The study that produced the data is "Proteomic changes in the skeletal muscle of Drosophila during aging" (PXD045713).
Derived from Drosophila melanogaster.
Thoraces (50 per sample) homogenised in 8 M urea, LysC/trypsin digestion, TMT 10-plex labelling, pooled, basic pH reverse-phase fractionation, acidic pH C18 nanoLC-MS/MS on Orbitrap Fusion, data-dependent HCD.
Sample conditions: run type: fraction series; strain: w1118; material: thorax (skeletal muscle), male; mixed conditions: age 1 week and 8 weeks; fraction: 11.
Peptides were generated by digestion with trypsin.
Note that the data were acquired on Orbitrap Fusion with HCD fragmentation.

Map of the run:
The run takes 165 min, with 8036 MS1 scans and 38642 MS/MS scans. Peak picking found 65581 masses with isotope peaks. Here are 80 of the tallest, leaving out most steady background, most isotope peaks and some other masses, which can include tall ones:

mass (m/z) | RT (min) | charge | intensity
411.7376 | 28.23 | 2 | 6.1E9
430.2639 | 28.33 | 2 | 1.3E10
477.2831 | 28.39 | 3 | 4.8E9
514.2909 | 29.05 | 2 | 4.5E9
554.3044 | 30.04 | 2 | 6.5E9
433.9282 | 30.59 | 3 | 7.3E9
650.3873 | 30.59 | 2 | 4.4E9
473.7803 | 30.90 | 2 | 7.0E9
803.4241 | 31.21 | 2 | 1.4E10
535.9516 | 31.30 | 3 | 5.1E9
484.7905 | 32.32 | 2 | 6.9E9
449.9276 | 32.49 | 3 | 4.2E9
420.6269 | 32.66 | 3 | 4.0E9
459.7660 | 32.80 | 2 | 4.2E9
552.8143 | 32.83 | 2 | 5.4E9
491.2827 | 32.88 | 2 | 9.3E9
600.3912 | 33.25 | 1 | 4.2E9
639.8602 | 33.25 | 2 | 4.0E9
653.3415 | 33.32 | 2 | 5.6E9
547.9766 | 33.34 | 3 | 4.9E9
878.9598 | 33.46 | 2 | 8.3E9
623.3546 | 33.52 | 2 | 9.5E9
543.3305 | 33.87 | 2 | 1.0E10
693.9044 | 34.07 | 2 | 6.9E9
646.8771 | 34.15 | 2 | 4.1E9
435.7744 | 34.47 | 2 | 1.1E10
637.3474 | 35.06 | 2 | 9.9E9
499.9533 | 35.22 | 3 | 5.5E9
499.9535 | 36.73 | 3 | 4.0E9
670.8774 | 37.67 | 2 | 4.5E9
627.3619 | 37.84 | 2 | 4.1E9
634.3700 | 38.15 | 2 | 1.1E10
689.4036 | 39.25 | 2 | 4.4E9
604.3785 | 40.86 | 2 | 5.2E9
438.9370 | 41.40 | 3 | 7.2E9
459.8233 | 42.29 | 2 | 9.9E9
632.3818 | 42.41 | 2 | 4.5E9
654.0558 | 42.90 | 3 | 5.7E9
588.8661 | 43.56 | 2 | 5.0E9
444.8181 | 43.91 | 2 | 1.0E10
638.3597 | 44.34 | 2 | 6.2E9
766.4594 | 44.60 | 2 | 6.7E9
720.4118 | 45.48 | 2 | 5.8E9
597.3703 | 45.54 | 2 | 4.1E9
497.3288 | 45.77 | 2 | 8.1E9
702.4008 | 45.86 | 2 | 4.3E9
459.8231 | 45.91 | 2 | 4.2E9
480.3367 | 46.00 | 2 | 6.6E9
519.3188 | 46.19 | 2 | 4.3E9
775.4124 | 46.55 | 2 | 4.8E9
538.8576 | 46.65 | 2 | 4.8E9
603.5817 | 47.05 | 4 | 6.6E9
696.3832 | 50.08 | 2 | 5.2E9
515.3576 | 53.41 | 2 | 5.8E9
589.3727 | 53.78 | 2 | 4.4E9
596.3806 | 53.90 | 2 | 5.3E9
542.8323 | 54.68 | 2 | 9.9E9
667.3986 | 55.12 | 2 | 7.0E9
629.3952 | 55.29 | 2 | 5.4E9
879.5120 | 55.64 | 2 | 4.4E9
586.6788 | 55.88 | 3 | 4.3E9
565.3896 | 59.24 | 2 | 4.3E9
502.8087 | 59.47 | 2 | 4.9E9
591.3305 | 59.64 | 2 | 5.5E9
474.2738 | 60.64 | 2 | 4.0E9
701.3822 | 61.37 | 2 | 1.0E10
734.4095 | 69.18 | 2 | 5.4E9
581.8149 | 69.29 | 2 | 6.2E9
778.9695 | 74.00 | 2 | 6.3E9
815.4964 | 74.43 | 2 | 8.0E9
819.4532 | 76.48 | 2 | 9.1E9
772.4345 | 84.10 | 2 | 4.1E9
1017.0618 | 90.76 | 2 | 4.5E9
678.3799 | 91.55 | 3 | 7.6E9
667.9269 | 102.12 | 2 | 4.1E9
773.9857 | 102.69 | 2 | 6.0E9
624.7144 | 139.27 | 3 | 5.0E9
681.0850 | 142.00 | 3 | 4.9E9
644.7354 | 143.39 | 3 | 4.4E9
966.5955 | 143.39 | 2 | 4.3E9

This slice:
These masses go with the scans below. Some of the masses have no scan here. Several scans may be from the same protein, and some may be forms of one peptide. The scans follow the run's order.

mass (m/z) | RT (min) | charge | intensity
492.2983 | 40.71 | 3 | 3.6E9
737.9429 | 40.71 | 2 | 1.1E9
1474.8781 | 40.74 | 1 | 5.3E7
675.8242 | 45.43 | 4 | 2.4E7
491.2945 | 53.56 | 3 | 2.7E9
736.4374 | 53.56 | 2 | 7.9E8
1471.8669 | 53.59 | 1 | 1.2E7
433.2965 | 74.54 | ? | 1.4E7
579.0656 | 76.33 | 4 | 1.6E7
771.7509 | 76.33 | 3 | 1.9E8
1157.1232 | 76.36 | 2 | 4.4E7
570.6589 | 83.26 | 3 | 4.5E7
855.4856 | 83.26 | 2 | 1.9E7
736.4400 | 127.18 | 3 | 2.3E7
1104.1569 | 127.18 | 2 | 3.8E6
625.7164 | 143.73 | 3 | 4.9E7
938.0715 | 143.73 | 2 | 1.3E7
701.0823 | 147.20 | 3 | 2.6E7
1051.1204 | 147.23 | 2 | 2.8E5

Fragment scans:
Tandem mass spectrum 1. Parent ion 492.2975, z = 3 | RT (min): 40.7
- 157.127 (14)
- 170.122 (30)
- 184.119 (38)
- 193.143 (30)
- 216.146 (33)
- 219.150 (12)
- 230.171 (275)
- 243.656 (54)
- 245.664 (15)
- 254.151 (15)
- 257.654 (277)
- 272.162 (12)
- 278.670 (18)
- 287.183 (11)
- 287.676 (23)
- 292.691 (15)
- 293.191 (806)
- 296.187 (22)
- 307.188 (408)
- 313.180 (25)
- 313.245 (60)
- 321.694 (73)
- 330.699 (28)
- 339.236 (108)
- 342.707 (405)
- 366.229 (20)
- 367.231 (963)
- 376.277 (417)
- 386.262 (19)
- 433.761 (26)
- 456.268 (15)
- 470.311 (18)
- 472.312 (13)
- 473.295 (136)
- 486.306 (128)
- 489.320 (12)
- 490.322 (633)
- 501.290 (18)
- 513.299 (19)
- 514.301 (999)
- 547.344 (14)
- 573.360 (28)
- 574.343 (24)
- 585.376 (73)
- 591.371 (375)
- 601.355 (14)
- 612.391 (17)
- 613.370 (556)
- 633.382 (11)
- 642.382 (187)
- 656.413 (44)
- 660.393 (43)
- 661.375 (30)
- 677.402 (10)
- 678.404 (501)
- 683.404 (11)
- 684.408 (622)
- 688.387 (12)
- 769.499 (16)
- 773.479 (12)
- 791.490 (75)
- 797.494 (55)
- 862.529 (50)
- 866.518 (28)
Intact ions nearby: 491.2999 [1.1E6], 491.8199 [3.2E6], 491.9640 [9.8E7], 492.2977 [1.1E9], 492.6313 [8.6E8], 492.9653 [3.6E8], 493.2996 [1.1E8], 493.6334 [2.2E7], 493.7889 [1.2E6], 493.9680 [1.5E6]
Explained peaks: 376.277 (y1) | 490.322 (y2) | 245.664 (y2(2+)) | 591.371 (y3) | 296.187 (y3(2+)) | 678.404 (y4) | 791.490 (y5) | 862.529 (y6) | 367.231 (b1) | 184.119 (b1(2+)) | 514.301 (b2) | 257.654 (b2(2+)) | 613.370 (b3) | 307.188 (b3(2+)) | 684.408 (b4) | 342.707 (b4(2+)) | 797.494 (b5) | 472.312 (y2-H2O) | 473.295 (y2-NH3) | 573.360 (y3-H2O) | 574.343 (y3-NH3) | 287.183 (y3-H2O(2+)) | 287.676 (y3-NH3(2+)) | 660.393 (y4-H2O) | 661.375 (y4-NH3) | 330.699 (y4-H2O(2+)) | 773.479 (y5-H2O) | 866.518 (b6-H2O) | 433.761 (b6-H2O(2+)) | 339.236 (a1) | 486.306 (a2) | 585.376 (a3) | 656.413 (a4) | 769.499 (a5) | 254.151 (int(ALS-H2O)) | 272.162 (int(ALS)) | 230.171 (tag ion)
Candidate: [+229.1629]-HFVALSTNK[+229.1629], very strong

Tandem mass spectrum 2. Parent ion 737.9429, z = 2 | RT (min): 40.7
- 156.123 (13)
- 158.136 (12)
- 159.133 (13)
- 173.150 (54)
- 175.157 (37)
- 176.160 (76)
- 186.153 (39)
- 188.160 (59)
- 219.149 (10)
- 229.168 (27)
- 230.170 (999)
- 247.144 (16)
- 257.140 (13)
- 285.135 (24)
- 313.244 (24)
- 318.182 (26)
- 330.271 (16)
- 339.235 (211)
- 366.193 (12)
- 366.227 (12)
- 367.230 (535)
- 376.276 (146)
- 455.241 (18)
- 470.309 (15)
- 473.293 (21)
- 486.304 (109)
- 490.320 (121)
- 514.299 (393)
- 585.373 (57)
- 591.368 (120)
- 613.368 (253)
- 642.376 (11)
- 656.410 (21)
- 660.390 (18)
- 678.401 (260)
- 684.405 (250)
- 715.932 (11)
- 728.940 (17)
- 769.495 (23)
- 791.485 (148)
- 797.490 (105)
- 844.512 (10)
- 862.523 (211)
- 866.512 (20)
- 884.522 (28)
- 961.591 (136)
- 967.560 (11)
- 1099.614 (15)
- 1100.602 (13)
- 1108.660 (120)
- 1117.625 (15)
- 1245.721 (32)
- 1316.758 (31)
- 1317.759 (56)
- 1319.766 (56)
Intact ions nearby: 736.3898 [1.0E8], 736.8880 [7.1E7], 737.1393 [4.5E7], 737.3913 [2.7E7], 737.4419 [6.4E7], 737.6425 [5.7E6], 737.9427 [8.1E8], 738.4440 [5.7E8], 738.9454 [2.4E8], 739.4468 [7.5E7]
The same neutral mass as scan 1, in a different charge state and at about the same time. Recurring here: that scan's b4, b5, y1, y2, y3, y4, y5 and y6.
Explained peaks: 376.276 (y1) | 490.320 (y2) | 591.368 (y3) | 678.401 (y4) | 791.485 (y5) | 862.523 (y6) | 961.591 (y7) | 1108.660 (y8) | 367.230 (b1) | 514.299 (b2) | 613.368 (b3) | 684.405 (b4) | 797.490 (b5) | 884.522 (b6) | 1099.614 (b8) | 473.293 (y2-NH3) | 660.390 (y4-H2O) | 844.512 (y6-H2O) | 866.512 (b6-H2O) | 967.560 (b7-H2O) | 339.235 (a1) | 486.304 (a2) | 585.373 (a3) | 656.410 (a4) | 769.495 (a5) | 728.940 (parent-H2O(2+)) | 219.149 (int(FV-CO)) | 247.144 (int(FV)) | 318.182 (int(FVA)) | 230.170 (tag ion)
Candidate: [+229.1629]-HFVALSTNK[+229.1629], very strong

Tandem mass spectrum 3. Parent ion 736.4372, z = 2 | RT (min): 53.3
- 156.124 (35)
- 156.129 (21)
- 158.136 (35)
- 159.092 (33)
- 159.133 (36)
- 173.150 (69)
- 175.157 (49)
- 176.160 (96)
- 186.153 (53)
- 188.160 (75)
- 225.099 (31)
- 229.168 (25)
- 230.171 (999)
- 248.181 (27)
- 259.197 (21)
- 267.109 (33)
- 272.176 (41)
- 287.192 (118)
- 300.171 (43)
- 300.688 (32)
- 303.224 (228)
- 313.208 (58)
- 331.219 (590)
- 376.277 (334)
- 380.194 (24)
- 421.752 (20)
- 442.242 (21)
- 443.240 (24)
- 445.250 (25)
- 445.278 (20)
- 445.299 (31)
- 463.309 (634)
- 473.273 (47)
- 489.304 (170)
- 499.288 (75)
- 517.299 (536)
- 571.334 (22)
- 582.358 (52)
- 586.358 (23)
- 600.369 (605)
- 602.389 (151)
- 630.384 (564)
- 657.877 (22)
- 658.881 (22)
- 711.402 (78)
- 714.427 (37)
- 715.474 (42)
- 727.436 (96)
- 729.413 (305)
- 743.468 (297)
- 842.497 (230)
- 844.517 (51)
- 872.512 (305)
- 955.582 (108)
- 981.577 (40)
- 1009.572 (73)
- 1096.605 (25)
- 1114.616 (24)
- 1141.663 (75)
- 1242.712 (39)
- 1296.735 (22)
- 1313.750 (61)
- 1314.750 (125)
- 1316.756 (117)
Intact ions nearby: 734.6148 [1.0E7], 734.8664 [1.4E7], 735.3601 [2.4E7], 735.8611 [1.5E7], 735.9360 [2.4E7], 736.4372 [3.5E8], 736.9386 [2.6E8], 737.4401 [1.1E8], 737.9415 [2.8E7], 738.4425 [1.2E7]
Explained peaks: 376.277 (y1) | 463.309 (y2) | 600.369 (y3) | 729.413 (y4) | 842.497 (y5) | 421.752 (y5(2+)) | 955.582 (y6) | 1141.663 (y7) | 571.334 (y7(2+)) | 331.219 (b1) | 517.299 (b2) | 630.384 (b3) | 743.468 (b4) | 872.512 (b5) | 1009.572 (b6) | 1096.605 (b7) | 445.299 (y2-H2O) | 582.358 (y3-H2O) | 711.402 (y4-H2O) | 499.288 (b2-H2O) | 303.224 (a1) | 489.304 (a2) | 602.389 (a3) | 715.474 (a4) | 844.517 (a5) | 981.577 (a6) | 727.436 (parent-H2O(2+)) | 225.099 (int(HS)) | 267.109 (int(EH)) | 272.176 (int(WL-CO)) | 300.171 (int(WL)) | 380.194 (int(LEH)) | 159.092 (Imm-W) | 230.171 (tag ion)
Candidate: [+229.1629]-TWLLEHSK[+229.1629], very strong

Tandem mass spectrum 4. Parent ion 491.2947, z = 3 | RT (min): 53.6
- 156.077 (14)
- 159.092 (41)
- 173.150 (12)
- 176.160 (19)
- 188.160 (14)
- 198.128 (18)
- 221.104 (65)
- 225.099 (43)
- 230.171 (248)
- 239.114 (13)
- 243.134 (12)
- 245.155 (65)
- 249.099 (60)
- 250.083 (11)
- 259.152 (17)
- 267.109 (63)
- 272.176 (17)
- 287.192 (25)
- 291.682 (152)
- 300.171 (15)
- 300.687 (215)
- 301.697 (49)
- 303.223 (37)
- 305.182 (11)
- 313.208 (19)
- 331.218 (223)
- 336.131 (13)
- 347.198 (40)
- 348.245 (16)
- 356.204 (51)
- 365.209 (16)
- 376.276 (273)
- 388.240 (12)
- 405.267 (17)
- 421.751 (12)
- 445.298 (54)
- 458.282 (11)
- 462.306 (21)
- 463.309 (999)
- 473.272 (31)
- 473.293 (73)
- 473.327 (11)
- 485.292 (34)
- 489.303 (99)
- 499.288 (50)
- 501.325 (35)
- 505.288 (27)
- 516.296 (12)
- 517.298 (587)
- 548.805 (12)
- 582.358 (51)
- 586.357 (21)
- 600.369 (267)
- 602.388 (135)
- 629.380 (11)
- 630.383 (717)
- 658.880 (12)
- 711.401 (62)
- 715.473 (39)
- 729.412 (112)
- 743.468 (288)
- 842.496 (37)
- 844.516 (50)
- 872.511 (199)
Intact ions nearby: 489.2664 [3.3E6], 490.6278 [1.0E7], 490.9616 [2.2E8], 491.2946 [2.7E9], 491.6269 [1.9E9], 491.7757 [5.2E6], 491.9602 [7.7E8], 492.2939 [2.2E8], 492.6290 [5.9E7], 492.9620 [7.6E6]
Same neutral mass as scan 3, at another charge and at about the same time. Recurring here: scan 3's b4, b5, y1, y2, y3, y4, y5 and y5(2+).
Explained peaks: 376.276 (y1) | 463.309 (y2) | 600.369 (y3) | 300.687 (y3(2+)) | 729.412 (y4) | 365.209 (y4(2+)) | 842.496 (y5) | 421.751 (y5(2+)) | 331.218 (b1) | 517.298 (b2) | 630.383 (b3) | 743.468 (b4) | 872.511 (b5) | 505.288 (b6(2+)) | 548.805 (b7(2+)) | 445.298 (y2-H2O) | 582.358 (y3-H2O) | 291.682 (y3-H2O(2+)) | 711.401 (y4-H2O) | 356.204 (y4-H2O(2+)) | 499.288 (b2-H2O) | 303.223 (a1) | 489.303 (a2) | 602.388 (a3) | 715.473 (a4) | 844.516 (a5) | 485.292 (parent-H2O(3+)) | 225.099 (int(HS)) | 239.114 (int(EH-CO)) | 243.134 (int(LE)) | 249.099 (int(EH-H2O)) | 267.109 (int(EH)) | 272.176 (int(WL-CO)) | 300.171 (int(WL)) | 159.092 (Imm-W) | 230.171 (tag ion)
Candidate: [+229.1629]-TWLLEHSK[+229.1629], very strong

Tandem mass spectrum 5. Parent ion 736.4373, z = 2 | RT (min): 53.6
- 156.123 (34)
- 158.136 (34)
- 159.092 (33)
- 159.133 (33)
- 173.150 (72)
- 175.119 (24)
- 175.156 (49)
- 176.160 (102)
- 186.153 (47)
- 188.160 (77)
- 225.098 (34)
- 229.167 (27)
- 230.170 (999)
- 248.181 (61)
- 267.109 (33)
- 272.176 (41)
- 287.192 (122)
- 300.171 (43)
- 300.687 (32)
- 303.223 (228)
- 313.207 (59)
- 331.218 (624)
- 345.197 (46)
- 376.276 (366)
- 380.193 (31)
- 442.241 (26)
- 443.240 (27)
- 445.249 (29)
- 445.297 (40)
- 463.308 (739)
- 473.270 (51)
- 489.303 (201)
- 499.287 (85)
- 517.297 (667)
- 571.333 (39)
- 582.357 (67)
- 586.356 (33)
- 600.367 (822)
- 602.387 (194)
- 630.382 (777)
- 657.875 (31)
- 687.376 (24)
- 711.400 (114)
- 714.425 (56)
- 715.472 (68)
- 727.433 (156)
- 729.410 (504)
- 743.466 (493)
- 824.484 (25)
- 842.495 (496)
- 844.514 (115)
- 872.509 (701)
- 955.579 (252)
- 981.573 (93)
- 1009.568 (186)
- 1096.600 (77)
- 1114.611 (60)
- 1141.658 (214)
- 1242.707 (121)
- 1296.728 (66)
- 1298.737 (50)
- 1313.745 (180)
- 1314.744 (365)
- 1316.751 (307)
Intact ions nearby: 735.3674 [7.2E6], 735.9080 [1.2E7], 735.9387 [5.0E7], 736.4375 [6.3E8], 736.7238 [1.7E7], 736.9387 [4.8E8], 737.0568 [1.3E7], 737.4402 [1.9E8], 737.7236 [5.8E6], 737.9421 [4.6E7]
The same precursor as scan 3 and at about the same time. The peaks in common include that scan's y1, y2, y3, y4, y5, y6, y7 and y7(2+).
Explained peaks: 376.276 (y1) | 463.308 (y2) | 600.367 (y3) | 729.410 (y4) | 842.495 (y5) | 955.579 (y6) | 1141.658 (y7) | 571.333 (y7(2+)) | 331.218 (b1) | 517.297 (b2) | 630.382 (b3) | 743.466 (b4) | 872.509 (b5) | 1009.568 (b6) | 1096.600 (b7) | 445.297 (y2-H2O) | 582.357 (y3-H2O) | 711.400 (y4-H2O) | 824.484 (y5-H2O) | 499.287 (b2-H2O) | 303.223 (a1) | 489.303 (a2) | 602.387 (a3) | 715.472 (a4) | 844.514 (a5) | 981.573 (a6) | 727.433 (parent-H2O(2+)) | 225.098 (int(HS)) | 267.109 (int(EH)) | 272.176 (int(WL-CO)) | 300.171 (int(WL)) | 380.193 (int(LEH)) | 159.092 (Imm-W) | 230.170 (tag ion)
Candidate: [+229.1629]-TWLLEHSK[+229.1629], very strong

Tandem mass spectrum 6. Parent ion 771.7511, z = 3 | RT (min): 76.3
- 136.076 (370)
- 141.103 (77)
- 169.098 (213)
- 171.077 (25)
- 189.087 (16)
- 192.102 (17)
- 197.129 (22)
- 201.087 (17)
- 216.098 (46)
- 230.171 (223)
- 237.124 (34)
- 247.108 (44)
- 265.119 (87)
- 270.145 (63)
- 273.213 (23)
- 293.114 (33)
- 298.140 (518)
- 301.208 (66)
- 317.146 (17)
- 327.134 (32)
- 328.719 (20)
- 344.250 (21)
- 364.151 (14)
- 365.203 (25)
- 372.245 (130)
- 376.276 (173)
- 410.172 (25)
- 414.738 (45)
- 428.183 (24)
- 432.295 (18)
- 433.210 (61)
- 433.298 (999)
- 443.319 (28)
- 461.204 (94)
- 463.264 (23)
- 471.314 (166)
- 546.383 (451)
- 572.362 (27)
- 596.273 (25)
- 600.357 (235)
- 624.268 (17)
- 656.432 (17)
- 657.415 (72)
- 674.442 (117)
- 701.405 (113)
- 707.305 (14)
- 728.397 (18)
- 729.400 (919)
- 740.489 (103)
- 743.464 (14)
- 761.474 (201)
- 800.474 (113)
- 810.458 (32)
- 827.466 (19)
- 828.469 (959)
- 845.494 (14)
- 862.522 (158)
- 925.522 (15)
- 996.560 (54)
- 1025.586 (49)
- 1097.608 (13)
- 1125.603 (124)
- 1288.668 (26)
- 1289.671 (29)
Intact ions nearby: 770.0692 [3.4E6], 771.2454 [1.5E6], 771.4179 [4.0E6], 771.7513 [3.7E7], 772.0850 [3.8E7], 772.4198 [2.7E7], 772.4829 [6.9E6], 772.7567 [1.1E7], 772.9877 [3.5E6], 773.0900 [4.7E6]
Explained peaks: 376.276 (y1) | 433.298 (y2) | 546.383 (y3) | 674.442 (y4) | 761.474 (y5) | 862.522 (y6) | 1025.586 (y7) | 301.208 (b1) | 372.245 (b2) | 471.314 (b3) | 600.357 (b4) | 729.400 (b5) | 828.469 (b6) | 925.522 (b7) | 996.560 (b8) | 1125.603 (b9) | 1288.668 (b10) | 656.432 (y4-H2O) | 657.415 (y4-NH3) | 743.464 (y5-H2O) | 845.494 (y6-NH3) | 810.458 (b6-H2O) | 273.213 (a1) | 344.250 (a2) | 443.319 (a3) | 572.362 (a4) | 701.405 (a5) | 800.474 (a6) | 1097.608 (a9) | 141.103 (int(PA-CO)) | 169.098 (int(PA)) | 171.077 (int(TS-H2O)) | 189.087 (int(TS)) | 197.129 (int(VP)) | 201.087 (int(AE)) | 216.098 (int(SQ)) | 237.124 (int(YT-CO)) | 247.108 (int(YT-H2O)) | 265.119 (int(YT)) | 293.114 (int(EY)) | 298.140 (int(PAE)) | 317.146 (int(TSQ)) | 327.134 (int(YY)) | 364.151 (int(AEY)) | 410.172 (int(YYT-H2O)) | 428.183 (int(YYT)) | 461.204 (int(PAEY)) | 624.268 (int(PAEYY)) | 136.076 (Imm-Y) | 230.171 (tag ion) | 1289.671 (b10 iso1)
Candidate: [+229.1629]-AAVEEVPAEYYTSQLGK[+229.1629], very strong

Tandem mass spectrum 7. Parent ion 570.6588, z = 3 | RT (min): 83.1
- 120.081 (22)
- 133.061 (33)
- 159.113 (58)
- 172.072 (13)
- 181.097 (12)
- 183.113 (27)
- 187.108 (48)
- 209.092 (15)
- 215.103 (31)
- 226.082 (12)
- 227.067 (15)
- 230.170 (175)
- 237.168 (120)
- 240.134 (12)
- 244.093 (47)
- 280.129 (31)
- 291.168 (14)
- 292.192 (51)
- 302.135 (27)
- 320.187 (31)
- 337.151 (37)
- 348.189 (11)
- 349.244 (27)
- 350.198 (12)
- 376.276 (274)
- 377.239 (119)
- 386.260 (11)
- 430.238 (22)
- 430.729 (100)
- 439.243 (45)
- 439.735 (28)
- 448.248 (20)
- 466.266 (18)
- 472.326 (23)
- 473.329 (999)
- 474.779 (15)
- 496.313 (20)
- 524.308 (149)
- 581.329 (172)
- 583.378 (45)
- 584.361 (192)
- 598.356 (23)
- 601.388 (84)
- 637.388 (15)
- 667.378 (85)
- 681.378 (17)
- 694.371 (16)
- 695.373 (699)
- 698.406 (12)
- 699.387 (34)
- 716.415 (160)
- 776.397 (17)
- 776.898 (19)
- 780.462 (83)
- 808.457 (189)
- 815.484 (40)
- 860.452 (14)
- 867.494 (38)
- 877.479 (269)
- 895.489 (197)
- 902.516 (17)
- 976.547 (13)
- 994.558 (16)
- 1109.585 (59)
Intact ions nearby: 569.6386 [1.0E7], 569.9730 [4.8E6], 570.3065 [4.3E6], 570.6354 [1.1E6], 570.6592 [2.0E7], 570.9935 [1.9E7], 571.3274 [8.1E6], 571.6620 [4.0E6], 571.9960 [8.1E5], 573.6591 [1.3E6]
Explained peaks: 376.276 (y1) | 473.329 (y2) | 237.168 (y2(2+)) | 601.388 (y3) | 716.415 (y4) | 815.484 (y5) | 902.516 (y6) | 377.239 (b1) | 524.308 (b2) | 581.329 (b3) | 695.373 (b4) | 808.457 (b5) | 895.489 (b6) | 994.558 (b7) | 1109.585 (b8) | 583.378 (y3-H2O) | 584.361 (y3-NH3) | 698.406 (y4-H2O) | 699.387 (y4-NH3) | 350.198 (y4-NH3(2+)) | 877.479 (b6-H2O) | 976.547 (b7-H2O) | 349.244 (a1) | 496.313 (a2) | 667.378 (a4) | 780.462 (a5) | 867.494 (a6) | 159.113 (int(SV-CO)) | 172.072 (int(GN)) | 187.108 (int(SV)) | 215.103 (int(VD)) | 244.093 (int(DQ)) | 302.135 (int(SVD)) | 120.081 (Imm-F) | 230.170 (tag ion)
Candidate: [+229.1629]-FFGNLSVDQPK[+229.1629], very strong

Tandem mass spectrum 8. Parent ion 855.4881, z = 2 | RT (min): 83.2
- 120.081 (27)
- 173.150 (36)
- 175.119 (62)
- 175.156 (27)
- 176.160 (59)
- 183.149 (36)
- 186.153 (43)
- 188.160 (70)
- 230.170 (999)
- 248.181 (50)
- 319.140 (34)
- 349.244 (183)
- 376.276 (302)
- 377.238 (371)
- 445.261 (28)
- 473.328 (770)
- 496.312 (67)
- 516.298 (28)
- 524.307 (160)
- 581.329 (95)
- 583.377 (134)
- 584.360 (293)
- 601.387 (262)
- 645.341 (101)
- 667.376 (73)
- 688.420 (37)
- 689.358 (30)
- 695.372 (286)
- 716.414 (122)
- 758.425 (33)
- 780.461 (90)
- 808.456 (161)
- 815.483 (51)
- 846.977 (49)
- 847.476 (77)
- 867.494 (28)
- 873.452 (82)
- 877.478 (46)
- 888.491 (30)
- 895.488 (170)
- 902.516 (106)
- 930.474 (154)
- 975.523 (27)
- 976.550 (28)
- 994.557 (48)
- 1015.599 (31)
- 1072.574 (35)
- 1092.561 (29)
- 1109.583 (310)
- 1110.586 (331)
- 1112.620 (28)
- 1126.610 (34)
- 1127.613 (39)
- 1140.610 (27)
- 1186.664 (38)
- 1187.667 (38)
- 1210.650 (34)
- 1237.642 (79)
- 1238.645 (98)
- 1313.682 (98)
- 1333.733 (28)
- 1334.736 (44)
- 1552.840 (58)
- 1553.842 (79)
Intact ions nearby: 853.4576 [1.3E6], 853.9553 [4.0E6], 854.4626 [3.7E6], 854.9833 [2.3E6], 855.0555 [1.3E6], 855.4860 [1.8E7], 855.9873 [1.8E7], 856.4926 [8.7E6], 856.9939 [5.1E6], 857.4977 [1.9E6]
Same neutral mass as scan 7, at another charge and at about the same time. Shared peaks include scan 7's b7, b8, y1, y2, y3, y4, y5 and y6.
Explained peaks: 376.276 (y1) | 473.328 (y2) | 601.387 (y3) | 716.414 (y4) | 815.483 (y5) | 902.516 (y6) | 1015.599 (y7) | 1186.664 (y9) | 1333.733 (y10) | 667.376 (y10(2+)) | 377.238 (b1) | 524.307 (b2) | 581.329 (b3) | 695.372 (b4) | 808.456 (b5) | 895.488 (b6) | 994.557 (b7) | 1109.583 (b8) | 1237.642 (b9) | 583.377 (y3-H2O) | 584.360 (y3-NH3) | 1112.620 (y8-NH3) | 877.478 (b6-H2O) | 976.550 (b7-H2O) | 1092.561 (b8-NH3) | 349.244 (a1) | 496.312 (a2) | 780.461 (a5) | 867.494 (a6) | 846.977 (parent-NH3(2+)) | 319.140 (int(FGN)) | 120.081 (Imm-F) | 230.170 (tag ion) | 847.476 (parent-NH3(2+) iso1) | 1110.586 (b8 iso1) | 1187.667 (y9 iso1) | 1238.645 (b9 iso1) | 1334.736 (y10 iso1)
Candidate: [+229.1629]-FFGNLSVDQPK[+229.1629], very strong

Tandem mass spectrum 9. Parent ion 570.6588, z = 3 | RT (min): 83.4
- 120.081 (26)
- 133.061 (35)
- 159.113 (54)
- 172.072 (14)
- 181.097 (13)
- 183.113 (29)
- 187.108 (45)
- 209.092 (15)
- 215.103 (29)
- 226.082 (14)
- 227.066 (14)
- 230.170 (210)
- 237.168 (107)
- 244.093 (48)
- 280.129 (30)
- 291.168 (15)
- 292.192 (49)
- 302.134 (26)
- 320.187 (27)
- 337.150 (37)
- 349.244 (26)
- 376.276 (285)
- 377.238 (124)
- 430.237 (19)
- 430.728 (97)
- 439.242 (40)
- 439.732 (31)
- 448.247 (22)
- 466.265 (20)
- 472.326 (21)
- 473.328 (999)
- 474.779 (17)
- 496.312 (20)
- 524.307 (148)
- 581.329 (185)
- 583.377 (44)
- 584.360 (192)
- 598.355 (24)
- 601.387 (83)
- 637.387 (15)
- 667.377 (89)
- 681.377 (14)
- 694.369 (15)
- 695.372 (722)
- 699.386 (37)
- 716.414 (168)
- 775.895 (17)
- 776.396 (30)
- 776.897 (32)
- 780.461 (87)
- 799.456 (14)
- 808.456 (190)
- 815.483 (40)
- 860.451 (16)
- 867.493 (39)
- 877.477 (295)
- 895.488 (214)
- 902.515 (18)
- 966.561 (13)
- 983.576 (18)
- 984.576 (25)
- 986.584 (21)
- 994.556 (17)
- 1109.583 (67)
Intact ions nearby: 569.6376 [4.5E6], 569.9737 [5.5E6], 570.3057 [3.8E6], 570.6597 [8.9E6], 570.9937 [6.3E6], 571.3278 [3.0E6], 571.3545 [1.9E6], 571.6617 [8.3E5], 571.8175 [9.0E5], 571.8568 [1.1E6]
The same precursor as scan 7 and at about the same time. Shared peaks include that scan's b8, y1, y2, y2(2+), y3, y4, y5 and y6.
Explained peaks: 376.276 (y1) | 473.328 (y2) | 237.168 (y2(2+)) | 601.387 (y3) | 716.414 (y4) | 815.483 (y5) | 902.515 (y6) | 377.238 (b1) | 524.307 (b2) | 581.329 (b3) | 695.372 (b4) | 808.456 (b5) | 895.488 (b6) | 994.556 (b7) | 1109.583 (b8) | 583.377 (y3-H2O) | 584.360 (y3-NH3) | 699.386 (y4-NH3) | 877.477 (b6-H2O) | 349.244 (a1) | 496.312 (a2) | 667.377 (a4) | 780.461 (a5) | 867.493 (a6) | 966.561 (a7) | 159.113 (int(SV-CO)) | 172.072 (int(GN)) | 187.108 (int(SV)) | 215.103 (int(VD)) | 244.093 (int(DQ)) | 302.134 (int(SVD)) | 120.081 (Imm-F) | 230.170 (tag ion)
Candidate: [+229.1629]-FFGNLSVDQPK[+229.1629], very strong

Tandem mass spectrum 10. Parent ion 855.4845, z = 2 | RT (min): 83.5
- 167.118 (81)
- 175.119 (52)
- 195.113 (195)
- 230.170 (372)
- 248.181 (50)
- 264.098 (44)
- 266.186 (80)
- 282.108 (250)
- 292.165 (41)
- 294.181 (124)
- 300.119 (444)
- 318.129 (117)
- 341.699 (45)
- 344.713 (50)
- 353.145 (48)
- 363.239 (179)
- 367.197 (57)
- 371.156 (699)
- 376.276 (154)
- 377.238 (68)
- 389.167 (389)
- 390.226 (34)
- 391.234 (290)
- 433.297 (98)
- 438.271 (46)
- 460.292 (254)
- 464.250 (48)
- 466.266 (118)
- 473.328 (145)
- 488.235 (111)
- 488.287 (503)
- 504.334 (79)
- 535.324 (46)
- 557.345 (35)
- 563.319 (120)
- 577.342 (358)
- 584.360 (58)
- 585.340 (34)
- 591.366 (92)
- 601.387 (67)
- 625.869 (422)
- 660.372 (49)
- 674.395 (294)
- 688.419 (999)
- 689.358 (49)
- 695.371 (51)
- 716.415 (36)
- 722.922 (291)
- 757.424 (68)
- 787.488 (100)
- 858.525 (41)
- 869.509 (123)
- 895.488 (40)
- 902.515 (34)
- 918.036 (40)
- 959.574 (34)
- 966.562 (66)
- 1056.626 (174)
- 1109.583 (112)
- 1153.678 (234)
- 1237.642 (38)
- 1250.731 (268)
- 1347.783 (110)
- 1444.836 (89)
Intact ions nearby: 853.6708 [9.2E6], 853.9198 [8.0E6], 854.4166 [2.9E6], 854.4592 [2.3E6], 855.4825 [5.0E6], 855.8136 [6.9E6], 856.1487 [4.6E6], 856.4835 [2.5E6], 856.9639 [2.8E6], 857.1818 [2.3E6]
Same neutral mass as scan 7, at another charge and at about the same time. Shared peaks include scan 7's b4, b6, b8, y1, y2, y3, y4 and y6.
Explained peaks: 376.276 (y1) | 473.328 (y2) | 601.387 (y3) | 716.415 (y4) | 902.515 (y6) | 377.238 (b1) | 695.371 (b4) | 895.488 (b6) | 1109.583 (b8) | 1237.642 (b9) | 584.360 (y3-NH3) | 563.319 (b3-H2O) | 230.170 (tag ion)
Candidate: [+229.1629]-FFGNLSVDQPK[+229.1629], strong

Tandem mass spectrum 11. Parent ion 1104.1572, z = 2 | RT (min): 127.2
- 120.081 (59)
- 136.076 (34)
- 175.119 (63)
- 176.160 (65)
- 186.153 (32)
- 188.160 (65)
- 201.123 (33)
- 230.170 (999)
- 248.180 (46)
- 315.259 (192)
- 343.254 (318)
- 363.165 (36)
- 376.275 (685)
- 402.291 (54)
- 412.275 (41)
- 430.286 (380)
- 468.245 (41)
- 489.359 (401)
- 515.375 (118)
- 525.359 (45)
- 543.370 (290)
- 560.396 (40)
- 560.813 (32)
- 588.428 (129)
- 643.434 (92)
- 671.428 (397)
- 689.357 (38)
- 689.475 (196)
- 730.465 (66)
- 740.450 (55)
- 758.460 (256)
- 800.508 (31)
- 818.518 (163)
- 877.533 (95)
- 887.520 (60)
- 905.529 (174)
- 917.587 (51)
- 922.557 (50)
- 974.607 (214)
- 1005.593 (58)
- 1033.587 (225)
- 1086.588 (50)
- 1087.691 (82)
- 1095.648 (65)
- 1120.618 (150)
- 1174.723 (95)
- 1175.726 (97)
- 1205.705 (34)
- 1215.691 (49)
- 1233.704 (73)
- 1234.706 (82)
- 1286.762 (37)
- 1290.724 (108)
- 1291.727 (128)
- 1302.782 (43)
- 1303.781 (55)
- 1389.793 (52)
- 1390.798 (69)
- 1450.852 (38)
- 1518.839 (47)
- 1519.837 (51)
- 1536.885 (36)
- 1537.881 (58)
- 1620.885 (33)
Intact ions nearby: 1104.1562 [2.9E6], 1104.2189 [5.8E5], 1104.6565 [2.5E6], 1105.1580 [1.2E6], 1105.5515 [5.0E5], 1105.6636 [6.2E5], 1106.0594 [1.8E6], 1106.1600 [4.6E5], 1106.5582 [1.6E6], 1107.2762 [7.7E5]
Explained peaks: 376.275 (y1) | 489.359 (y2) | 588.428 (y3) | 689.475 (y4) | 818.518 (y5) | 917.587 (y6) | 974.607 (y7) | 1087.691 (y8) | 1174.723 (y9) | 1302.782 (y10) | 1536.885 (y12) | 343.254 (b1) | 430.286 (b2) | 543.370 (b3) | 671.428 (b4) | 758.460 (b5) | 905.529 (b6) | 1033.587 (b7) | 1120.618 (b8) | 1233.704 (b9) | 1290.724 (b10) | 1389.793 (b11) | 1518.839 (b12) | 800.508 (y5-H2O) | 412.275 (b2-H2O) | 525.359 (b3-H2O) | 740.450 (b5-H2O) | 887.520 (b6-H2O) | 1215.691 (b9-H2O) | 315.259 (a1) | 402.291 (a2) | 515.375 (a3) | 643.434 (a4) | 730.465 (a5) | 877.533 (a6) | 1005.593 (a7) | 1205.705 (a9) | 1095.648 (parent-NH3(2+)) | 201.123 (int(SL)) | 363.165 (int(QSF)) | 120.081 (Imm-F) | 230.170 (tag ion) | 1175.726 (y9 iso1) | 1234.706 (b9 iso1) | 1291.727 (b10 iso1) | 1303.781 (y10 iso1) | 1390.798 (b11 iso1) | 1519.837 (b12 iso1) | 1537.881 (y12 iso1)
Candidate: [+229.1629]-LSLQSFQSLGVETVIK[+229.1629], very strong

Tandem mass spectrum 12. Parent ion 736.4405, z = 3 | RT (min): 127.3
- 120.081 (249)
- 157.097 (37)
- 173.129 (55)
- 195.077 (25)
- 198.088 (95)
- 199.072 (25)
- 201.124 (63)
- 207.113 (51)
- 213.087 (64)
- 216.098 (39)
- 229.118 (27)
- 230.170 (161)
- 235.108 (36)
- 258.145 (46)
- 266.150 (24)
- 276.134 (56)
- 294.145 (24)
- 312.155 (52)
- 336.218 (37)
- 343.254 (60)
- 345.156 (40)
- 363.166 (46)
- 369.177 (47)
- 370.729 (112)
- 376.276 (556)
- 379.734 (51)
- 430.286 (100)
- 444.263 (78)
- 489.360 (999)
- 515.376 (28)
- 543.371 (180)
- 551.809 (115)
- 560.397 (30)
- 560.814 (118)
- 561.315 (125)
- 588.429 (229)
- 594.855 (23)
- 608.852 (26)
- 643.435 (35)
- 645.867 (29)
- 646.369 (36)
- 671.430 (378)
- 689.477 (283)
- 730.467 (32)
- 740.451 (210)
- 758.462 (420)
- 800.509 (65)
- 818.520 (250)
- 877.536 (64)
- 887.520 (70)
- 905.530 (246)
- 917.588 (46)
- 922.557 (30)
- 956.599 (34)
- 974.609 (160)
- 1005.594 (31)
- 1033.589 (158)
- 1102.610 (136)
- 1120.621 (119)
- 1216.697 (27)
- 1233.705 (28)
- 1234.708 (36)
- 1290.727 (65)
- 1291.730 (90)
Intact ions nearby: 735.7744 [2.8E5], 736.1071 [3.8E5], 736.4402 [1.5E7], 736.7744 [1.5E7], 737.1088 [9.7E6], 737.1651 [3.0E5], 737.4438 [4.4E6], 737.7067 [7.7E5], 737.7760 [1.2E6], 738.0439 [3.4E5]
Same neutral mass as scan 11, in a different charge state and at about the same time. The peaks in common include scan 11's b10, y1, y2, y3, y4, y5, y6 and y7.
Explained peaks: 376.276 (y1) | 489.360 (y2) | 588.429 (y3) | 689.477 (y4) | 818.520 (y5) | 917.588 (y6) | 974.609 (y7) | 343.254 (b1) | 430.286 (b2) | 543.371 (b3) | 671.430 (b4) | 758.462 (b5) | 905.530 (b6) | 1033.589 (b7) | 1120.621 (b8) | 1233.705 (b9) | 1290.727 (b10) | 800.509 (y5-H2O) | 956.599 (y7-H2O) | 740.451 (b5-H2O) | 887.520 (b6-H2O) | 1102.610 (b8-H2O) | 515.376 (a3) | 643.435 (a4) | 730.467 (a5) | 877.536 (a6) | 1005.594 (a7) | 157.097 (int(GV)) | 173.129 (int(SL-CO)) | 198.088 (int(QS-H2O)) | 201.124 (int(SL)) | 207.113 (int(SF-CO)) | 216.098 (int(QS)) | 229.118 (int(VE)) | 235.108 (int(SF)) | 258.145 (int(SLG)) | 276.134 (int(FQ)) | 345.156 (int(QSF-H2O)) | 363.166 (int(QSF)) | 120.081 (Imm-F) | 230.170 (tag ion) | 1234.708 (b9 iso1) | 1291.730 (b10 iso1)
Candidate: [+229.1629]-LSLQSFQSLGVETVIK[+229.1629], very strong

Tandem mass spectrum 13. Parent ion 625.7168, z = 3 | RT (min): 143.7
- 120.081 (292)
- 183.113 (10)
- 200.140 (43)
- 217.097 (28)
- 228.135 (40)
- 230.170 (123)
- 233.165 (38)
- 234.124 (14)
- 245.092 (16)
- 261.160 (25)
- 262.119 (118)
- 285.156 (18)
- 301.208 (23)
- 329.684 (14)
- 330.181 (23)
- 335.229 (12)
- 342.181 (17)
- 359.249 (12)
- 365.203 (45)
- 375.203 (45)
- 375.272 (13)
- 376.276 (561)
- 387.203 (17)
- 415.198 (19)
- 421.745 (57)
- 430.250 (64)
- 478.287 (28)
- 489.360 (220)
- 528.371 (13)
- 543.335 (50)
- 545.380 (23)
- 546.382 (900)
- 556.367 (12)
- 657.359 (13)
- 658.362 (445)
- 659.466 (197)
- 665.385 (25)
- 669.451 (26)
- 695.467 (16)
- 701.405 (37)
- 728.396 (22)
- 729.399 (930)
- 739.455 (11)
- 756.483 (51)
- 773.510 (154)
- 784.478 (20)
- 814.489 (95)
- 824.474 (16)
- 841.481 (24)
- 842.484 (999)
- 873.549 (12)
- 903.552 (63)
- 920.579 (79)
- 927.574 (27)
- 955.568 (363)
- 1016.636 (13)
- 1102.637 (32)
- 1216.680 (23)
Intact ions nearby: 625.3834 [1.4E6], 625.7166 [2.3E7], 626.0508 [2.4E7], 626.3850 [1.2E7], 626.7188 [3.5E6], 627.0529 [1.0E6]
Explained peaks: 376.276 (y1) | 489.360 (y2) | 546.382 (y3) | 659.466 (y4) | 773.510 (y5) | 920.579 (y6) | 301.208 (b1) | 430.250 (b2) | 543.335 (b3) | 658.362 (b4) | 729.399 (b5) | 842.484 (b6) | 955.568 (b7) | 1102.637 (b8) | 1216.680 (b9) | 359.249 (y1-NH3) | 528.371 (y3-H2O) | 756.483 (y5-NH3) | 903.552 (y6-NH3) | 1016.636 (y7-NH3) | 824.474 (b6-H2O) | 701.405 (a5) | 814.489 (a6) | 927.574 (a7) | 200.140 (int(NL-CO)) | 228.135 (int(NL)) | 233.165 (int(LF-CO)) | 234.124 (int(FN-CO)) | 261.160 (int(LF)) | 262.119 (int(FN)) | 285.156 (int(NLG)) | 375.203 (int(LFN)) | 120.081 (Imm-F) | 230.170 (tag ion)
Candidate: [+229.1629]-AELDALLFNLGIK[+229.1629], very strong

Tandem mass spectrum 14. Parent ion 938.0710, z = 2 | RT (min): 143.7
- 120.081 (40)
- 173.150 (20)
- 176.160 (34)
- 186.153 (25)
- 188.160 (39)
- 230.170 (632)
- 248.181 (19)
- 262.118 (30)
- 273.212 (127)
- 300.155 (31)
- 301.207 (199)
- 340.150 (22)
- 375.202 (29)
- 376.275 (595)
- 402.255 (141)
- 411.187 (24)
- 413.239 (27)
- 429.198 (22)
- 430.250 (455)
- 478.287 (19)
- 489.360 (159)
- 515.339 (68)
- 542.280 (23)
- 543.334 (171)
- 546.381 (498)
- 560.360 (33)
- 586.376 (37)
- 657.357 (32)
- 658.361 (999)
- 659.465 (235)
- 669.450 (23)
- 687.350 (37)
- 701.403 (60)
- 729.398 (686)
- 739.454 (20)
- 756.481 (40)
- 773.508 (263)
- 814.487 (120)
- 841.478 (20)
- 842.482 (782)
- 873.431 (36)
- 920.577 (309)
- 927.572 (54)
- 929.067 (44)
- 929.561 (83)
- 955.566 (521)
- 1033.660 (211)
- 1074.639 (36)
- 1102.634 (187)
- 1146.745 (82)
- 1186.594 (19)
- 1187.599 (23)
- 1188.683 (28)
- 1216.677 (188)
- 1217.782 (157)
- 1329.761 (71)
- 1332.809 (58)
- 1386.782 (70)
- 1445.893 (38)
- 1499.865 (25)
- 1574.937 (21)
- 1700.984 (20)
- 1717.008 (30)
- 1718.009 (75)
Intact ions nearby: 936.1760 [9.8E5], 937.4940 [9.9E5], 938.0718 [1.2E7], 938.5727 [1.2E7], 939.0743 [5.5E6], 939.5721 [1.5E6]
Same neutral mass as scan 13, at another charge and at about the same time. Recurring here: scan 13's b8, b9, y1, y2, y3, y4, y5 and y6.
Explained peaks: 376.275 (y1) | 489.360 (y2) | 546.381 (y3) | 659.465 (y4) | 773.508 (y5) | 920.577 (y6) | 1033.660 (y7) | 1146.745 (y8) | 1217.782 (y9) | 1332.809 (y10) | 1445.893 (y11) | 1574.937 (y12) | 301.207 (b1) | 430.250 (b2) | 543.334 (b3) | 658.361 (b4) | 729.398 (b5) | 842.482 (b6) | 955.566 (b7) | 1102.634 (b8) | 1216.677 (b9) | 1329.761 (b10) | 1386.782 (b11) | 1499.865 (b12) | 756.481 (y5-NH3) | 273.212 (a1) | 402.255 (a2) | 515.339 (a3) | 701.403 (a5) | 814.487 (a6) | 927.572 (a7) | 1074.639 (a8) | 1188.683 (a9) | 929.067 (parent-H2O(2+)) | 929.561 (parent-NH3(2+)) | 262.118 (int(FN)) | 300.155 (int(LDA)) | 375.202 (int(LFN)) | 413.239 (int(LDAL)) | 429.198 (int(ELDA)) | 120.081 (Imm-F) | 230.170 (tag ion)
Candidate: [+229.1629]-AELDALLFNLGIK[+229.1629], very strong

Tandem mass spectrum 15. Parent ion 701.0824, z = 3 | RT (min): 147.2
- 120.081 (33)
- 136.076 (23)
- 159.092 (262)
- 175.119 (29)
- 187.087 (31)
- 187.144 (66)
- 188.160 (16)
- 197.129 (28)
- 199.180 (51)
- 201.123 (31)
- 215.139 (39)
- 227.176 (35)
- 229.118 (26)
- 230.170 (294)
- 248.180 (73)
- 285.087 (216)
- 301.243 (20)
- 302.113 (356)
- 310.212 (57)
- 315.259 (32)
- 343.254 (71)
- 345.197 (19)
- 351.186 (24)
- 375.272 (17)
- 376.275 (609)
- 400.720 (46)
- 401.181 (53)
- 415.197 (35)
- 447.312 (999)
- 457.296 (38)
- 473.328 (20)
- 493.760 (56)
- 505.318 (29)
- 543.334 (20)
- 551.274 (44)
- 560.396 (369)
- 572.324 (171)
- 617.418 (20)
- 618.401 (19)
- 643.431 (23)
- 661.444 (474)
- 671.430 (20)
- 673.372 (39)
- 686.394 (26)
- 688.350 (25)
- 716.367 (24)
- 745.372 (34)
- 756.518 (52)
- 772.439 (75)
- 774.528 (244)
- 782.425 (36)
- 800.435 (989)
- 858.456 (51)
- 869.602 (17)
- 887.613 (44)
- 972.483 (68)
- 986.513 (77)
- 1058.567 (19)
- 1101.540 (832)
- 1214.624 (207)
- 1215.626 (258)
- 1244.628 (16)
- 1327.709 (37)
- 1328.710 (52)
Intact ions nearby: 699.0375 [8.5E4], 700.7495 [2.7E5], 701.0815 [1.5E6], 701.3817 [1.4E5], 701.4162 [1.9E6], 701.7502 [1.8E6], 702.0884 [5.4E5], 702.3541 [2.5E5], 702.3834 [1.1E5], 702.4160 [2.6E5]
Explained peaks: 376.275 (y1) | 447.312 (y2) | 560.396 (y3) | 661.444 (y4) | 774.528 (y5) | 887.613 (y6) | 343.254 (b1) | 457.296 (b2) | 572.324 (b3) | 800.435 (b5) | 986.513 (b6) | 1101.540 (b7) | 1214.624 (b8) | 1327.709 (b9) | 643.431 (y4-H2O) | 756.518 (y5-H2O) | 869.602 (y6-H2O) | 782.425 (b5-H2O) | 315.259 (a1) | 772.439 (a5) | 187.144 (int(LT-CO)) | 197.129 (int(LT-H2O)) | 199.180 (int(LL-CO)) | 201.123 (int(EV-CO)) | 215.139 (int(LT)) | 227.176 (int(LL)) | 229.118 (int(EV)) | 302.113 (int(WD)) | 401.181 (int(VWD)) | 415.197 (int(EVW)) | 159.092 (Imm-W) | 230.170 (tag ion) | 1215.626 (b8 iso1) | 1328.710 (b9 iso1)
Candidate: [+229.1629]-INDEVWDLLLTLAK[+229.1629], very strong

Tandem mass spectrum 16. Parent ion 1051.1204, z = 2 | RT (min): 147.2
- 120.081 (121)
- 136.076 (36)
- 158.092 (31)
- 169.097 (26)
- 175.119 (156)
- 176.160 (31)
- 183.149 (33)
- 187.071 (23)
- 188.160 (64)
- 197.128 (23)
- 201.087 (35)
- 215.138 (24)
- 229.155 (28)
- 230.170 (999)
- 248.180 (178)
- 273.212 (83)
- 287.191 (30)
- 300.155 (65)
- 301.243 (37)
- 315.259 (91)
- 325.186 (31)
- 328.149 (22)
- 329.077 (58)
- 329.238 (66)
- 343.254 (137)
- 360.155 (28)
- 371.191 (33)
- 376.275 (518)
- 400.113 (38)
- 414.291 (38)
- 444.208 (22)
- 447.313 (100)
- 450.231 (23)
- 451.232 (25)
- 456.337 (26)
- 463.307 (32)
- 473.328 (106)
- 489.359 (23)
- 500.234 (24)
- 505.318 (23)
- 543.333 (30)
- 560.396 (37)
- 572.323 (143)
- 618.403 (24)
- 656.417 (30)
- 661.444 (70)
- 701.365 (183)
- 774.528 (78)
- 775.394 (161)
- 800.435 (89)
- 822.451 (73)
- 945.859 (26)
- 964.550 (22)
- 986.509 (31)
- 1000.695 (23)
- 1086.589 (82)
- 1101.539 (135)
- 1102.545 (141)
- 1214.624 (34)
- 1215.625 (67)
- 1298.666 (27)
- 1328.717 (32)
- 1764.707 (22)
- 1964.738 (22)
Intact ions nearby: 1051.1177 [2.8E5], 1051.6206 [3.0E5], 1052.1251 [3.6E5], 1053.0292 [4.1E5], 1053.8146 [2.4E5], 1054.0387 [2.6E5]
Same neutral mass as scan 15, in a different charge state and at about the same time. Recurring here: that scan's b6, b7, b8, y1, y2, y3, y4 and y5.
Explained peaks: 376.275 (y1) | 447.313 (y2) | 560.396 (y3) | 661.444 (y4) | 774.528 (y5) | 1000.695 (y7) | 343.254 (b1) | 572.323 (b3) | 701.365 (b4) | 800.435 (b5) | 986.509 (b6) | 1101.539 (b7) | 1214.624 (b8) | 315.259 (a1) | 230.170 (tag ion) | 1102.545 (b7 iso1)
Candidate: [+229.1629]-INDEVWDLLLTLAK[+229.1629], very strong

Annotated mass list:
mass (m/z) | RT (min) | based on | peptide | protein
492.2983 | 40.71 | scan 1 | [+229.1629]-HFVALSTNK[+229.1629] | Pgi
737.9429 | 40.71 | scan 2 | [+229.1629]-HFVALSTNK[+229.1629] | Pgi
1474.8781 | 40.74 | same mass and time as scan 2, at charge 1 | [+229.1629]-HFVALSTNK[+229.1629] | Pgi
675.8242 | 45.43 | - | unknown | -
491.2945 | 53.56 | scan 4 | [+229.1629]-TWLLEHSK[+229.1629] | Pgi
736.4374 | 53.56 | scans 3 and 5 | [+229.1629]-TWLLEHSK[+229.1629] | Pgi
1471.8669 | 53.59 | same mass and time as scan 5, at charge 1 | [+229.1629]-TWLLEHSK[+229.1629] | Pgi
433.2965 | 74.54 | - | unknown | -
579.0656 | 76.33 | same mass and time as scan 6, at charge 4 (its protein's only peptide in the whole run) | [+229.1629]-AAVEEVPAEYYTSQLGK[+229.1629] | 2-oxoisovalerate dehydrogenase subunit beta, mitochondrial (H0RNB9) (rests on one peptide)
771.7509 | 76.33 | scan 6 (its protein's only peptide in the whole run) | [+229.1629]-AAVEEVPAEYYTSQLGK[+229.1629] | 2-oxoisovalerate dehydrogenase subunit beta, mitochondrial (H0RNB9) (rests on one peptide)
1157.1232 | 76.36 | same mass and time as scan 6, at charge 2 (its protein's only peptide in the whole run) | [+229.1629]-AAVEEVPAEYYTSQLGK[+229.1629] | 2-oxoisovalerate dehydrogenase subunit beta, mitochondrial (H0RNB9) (rests on one peptide)
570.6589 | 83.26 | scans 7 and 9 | [+229.1629]-FFGNLSVDQPK[+229.1629] | ced-6
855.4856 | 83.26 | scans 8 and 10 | [+229.1629]-FFGNLSVDQPK[+229.1629] | ced-6
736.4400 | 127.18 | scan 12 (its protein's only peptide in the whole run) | [+229.1629]-LSLQSFQSLGVETVIK[+229.1629] | P5cr-2 (rests on one peptide)
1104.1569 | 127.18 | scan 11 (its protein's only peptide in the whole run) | [+229.1629]-LSLQSFQSLGVETVIK[+229.1629] | P5cr-2 (rests on one peptide)
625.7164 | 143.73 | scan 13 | [+229.1629]-AELDALLFNLGIK[+229.1629] | ced-6
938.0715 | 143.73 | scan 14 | [+229.1629]-AELDALLFNLGIK[+229.1629] | ced-6
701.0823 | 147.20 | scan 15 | [+229.1629]-INDEVWDLLLTLAK[+229.1629] | Pgi
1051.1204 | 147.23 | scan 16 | [+229.1629]-INDEVWDLLLTLAK[+229.1629] | Pgi

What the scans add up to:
- Scans 1, 2, 3, 4, 5, 15 and 16: 3 peptides of Glucose-6-phosphate isomerase (Pgi, P52029). These scans cover residues 65-78, 231-238 and 246-254 of its 558 residues.
- Scans 7, 8, 9, 10, 13 and 14: 2 peptides of PTB domain-containing adapter protein ced-6 (ced-6, Q7JUY7). These scans cover residues 93-103 and 280-292 of its 517 residues.